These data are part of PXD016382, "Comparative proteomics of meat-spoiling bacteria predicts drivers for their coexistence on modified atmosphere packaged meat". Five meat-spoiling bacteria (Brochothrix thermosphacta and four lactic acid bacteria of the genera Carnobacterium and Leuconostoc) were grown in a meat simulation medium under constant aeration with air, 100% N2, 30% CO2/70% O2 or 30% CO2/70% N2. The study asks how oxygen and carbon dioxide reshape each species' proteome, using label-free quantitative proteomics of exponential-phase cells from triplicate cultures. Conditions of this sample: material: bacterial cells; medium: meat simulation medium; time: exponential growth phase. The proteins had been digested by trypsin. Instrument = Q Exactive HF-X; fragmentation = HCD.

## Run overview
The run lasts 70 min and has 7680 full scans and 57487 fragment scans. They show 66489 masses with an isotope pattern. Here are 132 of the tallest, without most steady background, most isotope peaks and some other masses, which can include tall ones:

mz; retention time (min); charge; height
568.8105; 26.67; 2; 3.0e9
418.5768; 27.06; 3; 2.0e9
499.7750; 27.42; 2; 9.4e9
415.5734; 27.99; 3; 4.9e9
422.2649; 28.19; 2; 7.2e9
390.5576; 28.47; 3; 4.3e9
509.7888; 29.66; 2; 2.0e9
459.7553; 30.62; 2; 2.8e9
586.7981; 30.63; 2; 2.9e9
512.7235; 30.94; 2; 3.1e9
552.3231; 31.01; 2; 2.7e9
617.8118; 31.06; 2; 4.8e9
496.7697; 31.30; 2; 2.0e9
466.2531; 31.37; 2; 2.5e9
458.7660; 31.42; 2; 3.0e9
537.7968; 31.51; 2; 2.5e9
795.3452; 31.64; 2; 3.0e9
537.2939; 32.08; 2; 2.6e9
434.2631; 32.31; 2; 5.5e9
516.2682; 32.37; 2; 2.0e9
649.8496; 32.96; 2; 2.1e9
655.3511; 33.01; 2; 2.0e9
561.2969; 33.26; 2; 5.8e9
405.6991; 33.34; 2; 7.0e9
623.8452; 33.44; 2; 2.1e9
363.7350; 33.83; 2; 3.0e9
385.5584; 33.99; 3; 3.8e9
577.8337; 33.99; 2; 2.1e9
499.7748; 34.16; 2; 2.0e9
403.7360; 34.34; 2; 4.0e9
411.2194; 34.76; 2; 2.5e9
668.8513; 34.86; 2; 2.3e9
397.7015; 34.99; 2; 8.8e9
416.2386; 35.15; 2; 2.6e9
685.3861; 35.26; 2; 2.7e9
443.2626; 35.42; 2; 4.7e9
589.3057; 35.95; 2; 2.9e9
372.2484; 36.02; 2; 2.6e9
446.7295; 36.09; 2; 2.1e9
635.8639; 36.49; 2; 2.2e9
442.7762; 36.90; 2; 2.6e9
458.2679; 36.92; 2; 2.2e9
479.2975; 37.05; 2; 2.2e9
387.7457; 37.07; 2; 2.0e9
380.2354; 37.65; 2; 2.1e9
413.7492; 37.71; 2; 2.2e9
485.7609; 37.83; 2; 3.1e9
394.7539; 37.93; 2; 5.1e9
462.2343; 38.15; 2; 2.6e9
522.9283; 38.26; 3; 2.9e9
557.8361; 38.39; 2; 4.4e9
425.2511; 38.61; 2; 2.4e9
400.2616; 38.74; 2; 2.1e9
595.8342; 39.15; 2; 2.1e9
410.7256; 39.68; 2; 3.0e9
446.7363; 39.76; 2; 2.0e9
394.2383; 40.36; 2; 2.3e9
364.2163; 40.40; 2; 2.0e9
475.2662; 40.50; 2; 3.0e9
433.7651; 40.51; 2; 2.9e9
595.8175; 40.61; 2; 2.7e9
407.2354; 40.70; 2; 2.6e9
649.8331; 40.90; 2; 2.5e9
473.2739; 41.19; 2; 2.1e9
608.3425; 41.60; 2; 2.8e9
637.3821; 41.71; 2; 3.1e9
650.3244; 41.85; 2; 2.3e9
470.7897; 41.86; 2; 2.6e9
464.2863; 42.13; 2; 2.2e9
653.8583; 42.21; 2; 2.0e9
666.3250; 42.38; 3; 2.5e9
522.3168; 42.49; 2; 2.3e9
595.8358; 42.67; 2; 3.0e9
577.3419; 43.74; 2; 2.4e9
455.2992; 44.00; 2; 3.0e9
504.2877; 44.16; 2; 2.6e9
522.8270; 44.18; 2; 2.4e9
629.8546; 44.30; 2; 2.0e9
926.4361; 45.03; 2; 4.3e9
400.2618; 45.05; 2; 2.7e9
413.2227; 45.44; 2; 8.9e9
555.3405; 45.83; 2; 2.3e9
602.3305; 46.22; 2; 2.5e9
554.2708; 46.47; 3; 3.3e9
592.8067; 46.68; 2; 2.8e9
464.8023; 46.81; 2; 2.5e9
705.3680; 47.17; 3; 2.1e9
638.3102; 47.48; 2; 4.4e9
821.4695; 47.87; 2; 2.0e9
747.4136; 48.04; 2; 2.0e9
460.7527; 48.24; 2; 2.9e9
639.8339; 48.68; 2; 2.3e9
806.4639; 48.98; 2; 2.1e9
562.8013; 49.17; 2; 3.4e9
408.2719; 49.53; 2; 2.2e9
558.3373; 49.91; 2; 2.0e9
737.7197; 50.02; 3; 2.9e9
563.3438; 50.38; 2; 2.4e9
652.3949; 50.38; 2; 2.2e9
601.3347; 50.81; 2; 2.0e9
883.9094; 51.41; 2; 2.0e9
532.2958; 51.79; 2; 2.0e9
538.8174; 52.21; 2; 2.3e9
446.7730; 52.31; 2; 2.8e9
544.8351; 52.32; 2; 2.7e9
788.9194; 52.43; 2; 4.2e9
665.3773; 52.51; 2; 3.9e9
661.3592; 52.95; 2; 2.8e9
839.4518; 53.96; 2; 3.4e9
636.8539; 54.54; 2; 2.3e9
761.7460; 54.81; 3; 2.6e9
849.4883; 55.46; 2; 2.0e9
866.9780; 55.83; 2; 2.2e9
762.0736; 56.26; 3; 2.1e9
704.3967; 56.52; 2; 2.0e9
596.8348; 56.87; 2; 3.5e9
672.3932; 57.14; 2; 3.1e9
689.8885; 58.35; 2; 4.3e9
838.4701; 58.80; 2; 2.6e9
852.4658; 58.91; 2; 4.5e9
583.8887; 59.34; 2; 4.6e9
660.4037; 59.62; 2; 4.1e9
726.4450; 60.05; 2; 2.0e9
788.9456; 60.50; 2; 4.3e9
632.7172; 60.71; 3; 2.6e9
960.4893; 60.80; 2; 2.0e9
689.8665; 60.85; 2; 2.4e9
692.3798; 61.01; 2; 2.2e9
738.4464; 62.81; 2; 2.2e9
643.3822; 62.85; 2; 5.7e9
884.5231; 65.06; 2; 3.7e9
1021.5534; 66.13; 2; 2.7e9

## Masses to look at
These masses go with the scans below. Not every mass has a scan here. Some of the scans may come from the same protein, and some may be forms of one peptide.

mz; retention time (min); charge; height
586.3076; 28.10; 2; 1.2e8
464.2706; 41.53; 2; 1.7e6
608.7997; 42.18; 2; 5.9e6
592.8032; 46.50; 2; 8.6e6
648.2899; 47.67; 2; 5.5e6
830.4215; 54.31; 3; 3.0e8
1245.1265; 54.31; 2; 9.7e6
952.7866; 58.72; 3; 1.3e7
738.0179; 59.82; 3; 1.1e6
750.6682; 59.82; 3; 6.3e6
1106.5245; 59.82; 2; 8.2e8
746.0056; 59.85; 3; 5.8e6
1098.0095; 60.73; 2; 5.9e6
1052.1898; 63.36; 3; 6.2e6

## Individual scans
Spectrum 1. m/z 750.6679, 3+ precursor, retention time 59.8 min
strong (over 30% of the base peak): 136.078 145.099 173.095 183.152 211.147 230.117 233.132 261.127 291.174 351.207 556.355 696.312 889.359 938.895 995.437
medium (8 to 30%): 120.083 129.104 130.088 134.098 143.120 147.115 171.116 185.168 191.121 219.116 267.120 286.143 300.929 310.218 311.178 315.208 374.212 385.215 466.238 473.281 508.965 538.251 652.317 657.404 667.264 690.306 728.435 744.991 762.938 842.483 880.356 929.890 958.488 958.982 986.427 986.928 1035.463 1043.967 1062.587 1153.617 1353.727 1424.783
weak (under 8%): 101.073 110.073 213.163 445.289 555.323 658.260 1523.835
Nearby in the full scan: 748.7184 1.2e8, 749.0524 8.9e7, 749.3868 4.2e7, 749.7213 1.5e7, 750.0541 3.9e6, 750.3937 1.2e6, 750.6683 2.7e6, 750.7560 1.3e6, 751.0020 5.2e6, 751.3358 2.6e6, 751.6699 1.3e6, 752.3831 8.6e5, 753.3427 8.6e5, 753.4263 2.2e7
Fragment ions: y1 147.12 | y3 351.21 | y4 466.24 | y5 652.32 | y11++ 667.26 | y15++ 889.36 | y16++ 938.90 | y17++ 995.44 | y18++ 1043.97 | y18+++ 696.31 | b2 261.13 | b3 374.21 | b4 473.28 | y1-H2O 129.10 | y1-NH3 130.09 | y11-H2O++ 658.26 | y15-H2O++ 880.36 | y16-H2O++ 929.89 | y17-H2O++ 986.43 | y17-NH3++ 986.93 | a2 233.13 | a4 445.29 | prec-NH3+++ 744.99 | int GL-CO 143.12 | int GL 171.12 | int PI-CO 183.15 | int IV-CO 185.17 | int PI 211.15 | int IV 213.16 | int DGL 286.14 | int PIV 310.22 | imm. F 120.08 | imm. Y 136.08
Possible sequences:
  YPIVSIEDGLDENDWDGFK plus a calcium ion in place of two protons (+37.947 Da), site not determined (highly likely, 90%)
Protein: Enolase (eno, A0A1D2K5L8)

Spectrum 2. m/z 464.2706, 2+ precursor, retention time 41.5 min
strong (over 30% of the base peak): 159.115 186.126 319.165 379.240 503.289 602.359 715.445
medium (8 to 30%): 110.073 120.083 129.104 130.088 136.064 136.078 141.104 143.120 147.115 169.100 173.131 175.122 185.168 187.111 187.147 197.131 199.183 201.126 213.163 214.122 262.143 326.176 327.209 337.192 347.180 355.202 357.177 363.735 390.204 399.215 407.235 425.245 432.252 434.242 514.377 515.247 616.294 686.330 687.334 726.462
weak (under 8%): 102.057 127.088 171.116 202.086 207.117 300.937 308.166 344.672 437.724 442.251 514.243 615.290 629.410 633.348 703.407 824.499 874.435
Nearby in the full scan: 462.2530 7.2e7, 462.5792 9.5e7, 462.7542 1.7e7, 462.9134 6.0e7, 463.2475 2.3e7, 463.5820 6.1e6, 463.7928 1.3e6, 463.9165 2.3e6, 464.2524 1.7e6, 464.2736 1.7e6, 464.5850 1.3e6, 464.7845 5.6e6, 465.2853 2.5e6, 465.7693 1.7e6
Fragment ions: y1 147.12 | y2 262.14 | y3 319.17 | y4 432.25 | y5 503.29 | y6 602.36 | y7 703.41 | b3 326.18 | b4 425.25 | y1-H2O 129.10 | y1-NH3 130.09 | b2-H2O 207.12 | b3-H2O 308.17 | b4-H2O 407.24 | a2 197.13 | imm. E 102.06
Possible sequences:
  (pyro)-ELTVALGDK (more likely than not, 70%)
  something unlisted (less likely, 30%)
Protein: Enolase (eno, A0A1D2K5L8), if the peptide is right

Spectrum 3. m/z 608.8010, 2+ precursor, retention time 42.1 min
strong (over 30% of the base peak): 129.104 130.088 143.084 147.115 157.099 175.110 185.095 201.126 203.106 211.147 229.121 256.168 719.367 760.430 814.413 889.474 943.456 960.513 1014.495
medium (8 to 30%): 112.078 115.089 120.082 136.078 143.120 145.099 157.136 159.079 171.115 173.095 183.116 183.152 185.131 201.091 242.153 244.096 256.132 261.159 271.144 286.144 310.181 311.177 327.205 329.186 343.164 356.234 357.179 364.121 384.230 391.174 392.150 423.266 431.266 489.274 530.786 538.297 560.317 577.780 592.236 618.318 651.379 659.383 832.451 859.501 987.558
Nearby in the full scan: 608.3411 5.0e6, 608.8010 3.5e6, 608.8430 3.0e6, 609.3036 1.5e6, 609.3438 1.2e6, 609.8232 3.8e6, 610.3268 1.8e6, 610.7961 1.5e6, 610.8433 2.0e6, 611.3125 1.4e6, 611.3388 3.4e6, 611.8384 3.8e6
Fragment ions: y1 147.12 | y2 310.18 | y3 423.27 | y4 538.30 | y5 651.38 | y6 814.41 | y7 943.46 | y8 1014.50 | b2 203.11 | y1-H2O 129.10 | y1-NH3 130.09 | b2-H2O 185.10 | b3-H2O 256.13 | a2 175.11 | int AEM(diox) 364.12 | imm. Y 136.08
Possible sequences:
  TTAEM(diox)IDLYK (highly likely, 90%)
Protein: Enolase (eno, A0A1D2K5L8)

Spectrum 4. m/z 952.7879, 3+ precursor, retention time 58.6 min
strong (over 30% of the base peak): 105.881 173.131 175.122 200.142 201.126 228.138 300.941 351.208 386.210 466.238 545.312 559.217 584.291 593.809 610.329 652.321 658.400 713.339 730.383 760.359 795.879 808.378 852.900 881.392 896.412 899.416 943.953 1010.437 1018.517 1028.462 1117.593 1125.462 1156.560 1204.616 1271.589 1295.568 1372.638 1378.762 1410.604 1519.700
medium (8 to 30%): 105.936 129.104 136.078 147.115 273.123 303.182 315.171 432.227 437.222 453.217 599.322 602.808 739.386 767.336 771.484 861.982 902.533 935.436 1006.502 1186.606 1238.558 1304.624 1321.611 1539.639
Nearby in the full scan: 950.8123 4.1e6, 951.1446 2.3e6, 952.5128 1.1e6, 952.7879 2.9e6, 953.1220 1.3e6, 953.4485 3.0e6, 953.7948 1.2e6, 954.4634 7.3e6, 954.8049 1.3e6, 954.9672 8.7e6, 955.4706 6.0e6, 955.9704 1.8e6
Compared with scan 1, the neutral mass is about 606.36 Da heavier. Recurring here: scan 1's y1, y3, y4 and y5.
Fragment ions: y1 147.12 | y3 351.21 | y4 466.24 | y5 652.32 | y6 767.34 | y7 881.39 | y8 1010.44 | y9 1125.46 | y10 1238.56 | y11 1295.57 | y12 1410.60 | y13 1539.64 | b2 228.14 | b6 808.38 | b7++ 453.22 | b8 1018.52 | b9 1117.59 | b10 1204.62 | b10++ 602.81 | y1-H2O 129.10 | b10-H2O 1186.61 | b10-H2O++ 593.81 | a2 200.14 | imm. Y 136.08
Possible sequences:
  NLC(cam)EKYPIVSIEDGLDENDWDGFK (almost certain, 99%)
Protein: Enolase (eno, A0A1D2K5L8)

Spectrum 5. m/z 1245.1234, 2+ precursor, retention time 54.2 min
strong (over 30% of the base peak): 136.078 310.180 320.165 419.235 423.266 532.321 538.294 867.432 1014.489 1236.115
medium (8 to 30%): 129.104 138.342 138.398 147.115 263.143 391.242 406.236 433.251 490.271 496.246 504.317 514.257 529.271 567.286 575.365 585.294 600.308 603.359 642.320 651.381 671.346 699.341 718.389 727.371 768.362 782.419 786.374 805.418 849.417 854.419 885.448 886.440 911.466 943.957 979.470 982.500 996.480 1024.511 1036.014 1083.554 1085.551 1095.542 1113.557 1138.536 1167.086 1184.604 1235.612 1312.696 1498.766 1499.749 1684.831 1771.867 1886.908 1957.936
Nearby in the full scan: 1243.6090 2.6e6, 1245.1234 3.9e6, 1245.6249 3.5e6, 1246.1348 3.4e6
Against scan 3, this peptide measures about 1272.64 Da heavier. Shared peaks include scan 3's y1, y2, y3, y4 and y5.
Fragment ions: y1 147.12 | y2 310.18 | y3 423.27 | y4 538.29 | y5 651.38 | y6 782.42 | y7 911.47 | y8 982.50 | y9 1083.55 | y10 1184.60 | y11 1312.70 | y13 1498.77 | y15 1684.83 | y16 1771.87 | y16++ 886.44 | y17 1886.91 | y17++ 943.96 | y18 1957.94 | y18++ 979.47 | y19++ 1036.01 | y20++ 1085.55 | y21++ 1167.09 | b3 320.17 | b4 419.24 | b5 532.32 | b6 603.36 | b7 718.39 | b8 805.42 | b17++ 854.42 | y3-NH3 406.24 | a2 129.10 | a4 391.24 | a6 575.37 | prec-H2O++ 1236.12 | int VY 263.14 | imm. Y 136.08
Possible sequences:
  GVYVLADSGEGEKTTAEMIDLYK (almost certain, 99%)
Protein: Enolase (eno, A0A1D2K5L8)

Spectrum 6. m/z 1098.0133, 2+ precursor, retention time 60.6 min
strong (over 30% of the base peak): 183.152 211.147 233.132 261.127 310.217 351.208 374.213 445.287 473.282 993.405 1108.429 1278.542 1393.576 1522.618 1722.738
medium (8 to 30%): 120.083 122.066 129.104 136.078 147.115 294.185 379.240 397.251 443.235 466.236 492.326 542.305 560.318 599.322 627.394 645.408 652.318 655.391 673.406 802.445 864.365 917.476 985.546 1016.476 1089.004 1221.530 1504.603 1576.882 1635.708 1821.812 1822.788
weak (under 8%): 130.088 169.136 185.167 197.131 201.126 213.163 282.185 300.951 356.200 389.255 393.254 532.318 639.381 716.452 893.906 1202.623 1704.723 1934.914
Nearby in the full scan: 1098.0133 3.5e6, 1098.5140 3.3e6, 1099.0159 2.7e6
Compared with scan 1, the neutral mass is about 54.97 Da lighter. Shared peaks include that scan's b2, b3, b4, y1, y3, y4 and y5. Moved by the same mass, divided by the ion's charge: that scan's y18++ to 1016.48.
Fragment ions: y1 147.12 | y2 294.19 | y3 351.21 | y4 466.24 | y5 652.32 | y7 864.37 | y8 993.41 | y9 1108.43 | y10 1221.53 | y11 1278.54 | y12 1393.58 | y13 1522.62 | y14 1635.71 | y15 1722.74 | y16 1821.81 | y18++ 1016.48 | b2 261.13 | b3 374.21 | b4 473.28 | b5 560.32 | b6 673.41 | b7 802.45 | b8 917.48 | y1-H2O 129.10 | y1-NH3 130.09 | y13-H2O 1504.60 | y15-H2O 1704.72 | b3-H2O 356.20 | b5-H2O 542.31 | b6-H2O 655.39 | a2 233.13 | a4 445.29 | a5 532.32 | a6 645.41 | prec-H2O++ 1089.00 | int PI-CO 183.15 | int IV-CO 185.17 | int SI 201.13 | int PI 211.15 | int IV 213.16 | int PIV 310.22 | int PIVS 397.25 | int PIVSIE 639.38 | imm. F 120.08 | imm. Y 136.08
Possible sequences:
  YPIVSIEDGLDEN(-nh3)DWDGFK (more likely than not, 75%)
  something unlisted (less likely, 25%)
Protein: Enolase (eno, A0A1D2K5L8), if the peptide is right

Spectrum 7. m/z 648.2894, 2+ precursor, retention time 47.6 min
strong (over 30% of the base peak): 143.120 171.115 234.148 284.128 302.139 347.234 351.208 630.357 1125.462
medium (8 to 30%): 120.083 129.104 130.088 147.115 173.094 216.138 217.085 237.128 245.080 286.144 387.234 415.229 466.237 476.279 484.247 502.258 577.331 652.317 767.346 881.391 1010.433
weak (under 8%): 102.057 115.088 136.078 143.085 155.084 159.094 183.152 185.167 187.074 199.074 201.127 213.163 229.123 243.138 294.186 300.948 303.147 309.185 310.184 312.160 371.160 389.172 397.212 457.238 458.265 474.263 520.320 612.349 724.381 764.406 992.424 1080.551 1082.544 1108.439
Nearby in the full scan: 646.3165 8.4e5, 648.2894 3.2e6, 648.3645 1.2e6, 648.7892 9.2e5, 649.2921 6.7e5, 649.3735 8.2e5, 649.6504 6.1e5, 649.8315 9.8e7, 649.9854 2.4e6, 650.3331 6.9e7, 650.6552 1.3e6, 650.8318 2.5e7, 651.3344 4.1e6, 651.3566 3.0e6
Compared with scan 4, the neutral mass is about 1560.78 Da lighter. Recurring here: scan 4's y1, y3, y4, y5, y6, y7, y8 and y9.
Fragment ions: y1 147.12 | y2 294.19 | y3 351.21 | y4 466.24 | y5 652.32 | y6 767.35 | y7 881.39 | y8 1010.43 | y9 1125.46 | b2 171.12 | b3 286.14 | y1-H2O 129.10 | y1-NH3 130.09 | y8-H2O 992.42 | y9-NH3 1108.44 | a2 143.12 | int LD-CO 201.13 | int DE-CO 217.09 | int LD 229.12 | int DE 245.08 | imm. E 102.06 | imm. F 120.08 | imm. W 159.09
Possible sequences:
  GLDENDWDGFK (almost certain, 99%)
Protein: Enolase (eno, A0A1D2K5L8)

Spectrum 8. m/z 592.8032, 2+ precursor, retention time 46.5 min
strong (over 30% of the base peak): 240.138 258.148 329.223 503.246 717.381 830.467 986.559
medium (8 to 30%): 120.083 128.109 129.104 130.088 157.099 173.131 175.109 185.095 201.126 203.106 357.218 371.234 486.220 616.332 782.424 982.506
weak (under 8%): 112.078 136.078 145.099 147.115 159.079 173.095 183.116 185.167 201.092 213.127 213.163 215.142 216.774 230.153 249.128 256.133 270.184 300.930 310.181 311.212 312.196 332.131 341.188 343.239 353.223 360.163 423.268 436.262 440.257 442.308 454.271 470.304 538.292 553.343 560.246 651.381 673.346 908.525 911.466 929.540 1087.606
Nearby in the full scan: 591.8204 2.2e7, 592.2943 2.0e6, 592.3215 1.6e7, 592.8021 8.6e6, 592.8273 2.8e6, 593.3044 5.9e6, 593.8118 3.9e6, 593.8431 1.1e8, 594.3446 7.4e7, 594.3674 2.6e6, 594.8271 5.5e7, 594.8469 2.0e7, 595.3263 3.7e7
Against scan 3, the neutral mass is about 32.00 Da lighter. Shared peaks include that scan's b2, y1, y2, y3, y4 and y5. Shifted by that mass: scan 3's y6 to 782.42, y7 to 911.47, y8 to 982.51.
Fragment ions: y1 147.12 | y2 310.18 | y3 423.27 | y4 538.29 | y5 651.38 | y6 782.42 | y7 911.47 | y8 982.51 | b2 203.11 | y1-H2O 129.10 | y1-NH3 130.09 | b2-H2O 185.10 | b3-H2O 256.13 | a2 175.11 | imm. Y 136.08
Possible sequences:
  TTAEMIDLYK (almost certain, 99%)
Protein: Enolase (eno, A0A1D2K5L8)

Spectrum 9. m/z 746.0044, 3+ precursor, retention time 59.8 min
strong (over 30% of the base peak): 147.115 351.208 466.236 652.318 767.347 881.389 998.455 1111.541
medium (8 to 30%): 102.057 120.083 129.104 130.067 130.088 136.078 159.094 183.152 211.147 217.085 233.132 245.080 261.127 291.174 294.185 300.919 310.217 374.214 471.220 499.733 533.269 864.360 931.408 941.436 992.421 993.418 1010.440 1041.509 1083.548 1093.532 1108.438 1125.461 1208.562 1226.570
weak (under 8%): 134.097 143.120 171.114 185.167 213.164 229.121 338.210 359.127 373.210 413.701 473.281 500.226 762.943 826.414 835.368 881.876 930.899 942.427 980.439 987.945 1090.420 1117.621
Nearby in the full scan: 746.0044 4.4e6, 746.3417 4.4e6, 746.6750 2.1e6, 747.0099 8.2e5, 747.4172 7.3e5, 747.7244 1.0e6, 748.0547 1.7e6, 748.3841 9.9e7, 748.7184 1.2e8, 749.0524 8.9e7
Relative to scan 1, the neutral mass is about 13.99 Da lighter. The peaks in common include that scan's b2, b3, b4, y1, y3, y4 and y5.
Fragment ions: y1 147.12 | y2 294.19 | y3 351.21 | y4 466.24 | y5 652.32 | y6 767.35 | y7 881.39 | y8 1010.44 | y9 1125.46 | b2 261.13 | b3 374.21 | b4 473.28 | b8 941.44 | b9 998.46 | b10 1111.54 | b11 1226.57 | y1-H2O 129.10 | y1-NH3 130.09 | y7-NH3 864.36 | y8-H2O 992.42 | y8-NH3 993.42 | y9-NH3 1108.44 | b9-H2O 980.44 | b10-H2O 1093.53 | b11-H2O 1208.56 | a2 233.13 | a10 1083.55 | int GL-CO 143.12 | int GL 171.11 | int PI-CO 183.15 | int IV-CO 185.17 | int PI 211.15 | int IV 213.16 | int DE-CO 217.09 | int LD 229.12 | int DE 245.08 | int PIV 310.22 | int DEN 359.13 | imm. E 102.06 | imm. F 120.08 | imm. Y 136.08 | imm. W 159.09
Possible sequences:
  YPIVSIEDGLDENDWDGFK with an aluminium ion in place of three protons (+23.958 Da) (unlocalised) (highly likely, 85%)
  something unlisted (less likely, 15%)
Protein: Enolase (eno, A0A1D2K5L8)

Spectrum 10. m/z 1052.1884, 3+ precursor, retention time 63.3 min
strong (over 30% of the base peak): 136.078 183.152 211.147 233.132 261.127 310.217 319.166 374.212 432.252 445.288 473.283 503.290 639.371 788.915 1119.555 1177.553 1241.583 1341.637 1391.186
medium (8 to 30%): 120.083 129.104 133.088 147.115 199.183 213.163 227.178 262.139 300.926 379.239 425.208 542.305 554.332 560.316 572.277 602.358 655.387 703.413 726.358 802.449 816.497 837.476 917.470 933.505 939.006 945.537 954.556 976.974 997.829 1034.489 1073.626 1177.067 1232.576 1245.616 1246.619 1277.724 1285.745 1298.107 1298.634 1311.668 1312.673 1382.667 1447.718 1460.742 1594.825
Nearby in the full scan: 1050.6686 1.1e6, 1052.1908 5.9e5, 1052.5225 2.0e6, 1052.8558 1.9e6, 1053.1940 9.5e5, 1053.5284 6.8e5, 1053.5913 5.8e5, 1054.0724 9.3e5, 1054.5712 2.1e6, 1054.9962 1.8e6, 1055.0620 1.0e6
Against scan 1, the neutral mass is about 904.56 Da heavier. Recurring here: that scan's b2, b3, b4 and y1. Shifted by that mass, divided by the ion's charge: that scan's y11++ to 1119.56 (y20++ here), y15++ to 1341.64 (y24++ here), y16++ to 1391.19 (y25++ here), y17++ to 1447.72 (y26++ here), y18+++ to 997.83 (y27+++ here).
Fragment ions: y1 147.12 | y2 262.14 | y3 319.17 | y4 432.25 | y5 503.29 | y6 602.36 | y7 703.41 | y8 816.50 | y9 945.54 | y10 1073.63 | y12 1277.72 | y12++ 639.37 | y14 1594.83 | y17++ 976.97 | y18++ 1034.49 | y20++ 1119.56 | y21++ 1177.07 | y22++ 1241.58 | y23++ 1298.11 | y24++ 1341.64 | y25++ 1391.19 | y26++ 1447.72 | y27+++ 997.83 | b2 261.13 | b3 374.21 | b4 473.28 | b5 560.32 | b7 802.45 | b8 917.47 | y1-H2O 129.10 | y14-H2O++ 788.92 | y22-H2O++ 1232.58 | y25-NH3++ 1382.67 | b5-H2O 542.31 | b6-H2O 655.39 | a2 233.13 | a4 445.29 | int PI-CO 183.15 | int PI 211.15 | int IV 213.16 | int PIV 310.22 | imm. F 120.08 | imm. Y 136.08
Possible sequences:
  YPIVSIEDGLDENDW(ox)DGFKELTVALGDK (more likely than not, 70%)
  something unlisted (less likely, 30%)
Protein: Enolase (eno, A0A1D2K5L8), if the peptide is right

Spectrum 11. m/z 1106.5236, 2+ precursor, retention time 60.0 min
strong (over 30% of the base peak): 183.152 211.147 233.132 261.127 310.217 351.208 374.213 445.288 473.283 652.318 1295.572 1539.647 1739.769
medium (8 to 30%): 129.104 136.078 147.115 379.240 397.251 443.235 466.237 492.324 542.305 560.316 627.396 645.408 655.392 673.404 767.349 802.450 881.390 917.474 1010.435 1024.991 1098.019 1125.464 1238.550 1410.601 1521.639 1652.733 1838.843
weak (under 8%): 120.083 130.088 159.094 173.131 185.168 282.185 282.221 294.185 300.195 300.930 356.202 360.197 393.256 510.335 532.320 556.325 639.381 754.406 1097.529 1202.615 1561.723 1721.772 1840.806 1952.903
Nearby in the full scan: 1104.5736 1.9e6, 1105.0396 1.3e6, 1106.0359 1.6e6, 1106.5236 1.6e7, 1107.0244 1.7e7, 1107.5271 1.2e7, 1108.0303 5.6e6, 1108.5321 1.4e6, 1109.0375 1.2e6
Relative to scan 9, this peptide measures about 23.96 Da lighter. Shared peaks include that scan's y2, y3, y4, y5, y6, y7, y8 and y9. Shifted by that mass: that scan's b8 to 917.47, b11 to 1202.62.
Fragment ions: y1 147.12 | y2 294.19 | y3 351.21 | y4 466.24 | y5 652.32 | y6 767.35 | y7 881.39 | y8 1010.44 | y9 1125.46 | y10 1238.55 | y11 1295.57 | y12 1410.60 | y13 1539.65 | y14 1652.73 | y15 1739.77 | y16 1838.84 | y18++ 1024.99 | b2 261.13 | b3 374.21 | b4 473.28 | b5 560.32 | b6 673.40 | b7 802.45 | b8 917.47 | b11 1202.62 | y1-H2O 129.10 | y1-NH3 130.09 | y13-H2O 1521.64 | b3-H2O 356.20 | b5-H2O 542.31 | b6-H2O 655.39 | a2 233.13 | a4 445.29 | a5 532.32 | a6 645.41 | prec-NH3++ 1098.02 | int PI-CO 183.15 | int PI 211.15 | int IVS-H2O 282.19 | int IVS 300.20 | int PIV 310.22 | int PIVS 397.25 | int PIVSI 510.34 | int PIVSIE 639.38 | imm. F 120.08 | imm. Y 136.08 | imm. W 159.09
Possible sequences:
  YPIVSIEDGLDENDWDGFK (almost certain, 99%)
Protein: Enolase (eno, A0A1D2K5L8)

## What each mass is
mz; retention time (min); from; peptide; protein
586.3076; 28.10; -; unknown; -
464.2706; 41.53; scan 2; (pyro)-ELTVALGDK (uncertain); eno, if the peptide is right
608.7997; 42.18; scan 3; TTAEM(diox)IDLYK; eno
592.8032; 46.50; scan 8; TTAEMIDLYK; eno
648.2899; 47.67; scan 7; GLDENDWDGFK; eno
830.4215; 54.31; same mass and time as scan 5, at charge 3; GVYVLADSGEGEKTTAEMIDLYK; eno
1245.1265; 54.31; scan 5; GVYVLADSGEGEKTTAEMIDLYK; eno
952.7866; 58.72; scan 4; NLC(cam)EKYPIVSIEDGLDENDWDGFK; eno
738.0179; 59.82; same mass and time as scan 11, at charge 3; YPIVSIEDGLDENDWDGFK; eno
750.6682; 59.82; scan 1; YPIVSIEDGLDENDWDGFK with a calcium ion in place of two protons (+37.947 Da); the site is not settled; eno
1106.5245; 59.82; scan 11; YPIVSIEDGLDENDWDGFK; eno
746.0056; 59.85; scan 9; YPIVSIEDGLDENDWDGFK and an aluminium ion in place of three protons (+23.958 Da), position not fixed by the fragments; eno
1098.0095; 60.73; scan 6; YPIVSIEDGLDEN(-nh3)DWDGFK (uncertain); eno, if the peptide is right
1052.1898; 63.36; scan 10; YPIVSIEDGLDENDW(ox)DGFKELTVALGDK (uncertain); eno, if the peptide is right

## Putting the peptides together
- Scans 1, 3, 4, 5, 7, 8, 9 and 11: 5 peptides of Enolase (eno, A0A1D2K5L8). These scans cover residues 254-300 of its 431 residues. Scans 2, 6 and 10 may belong here too.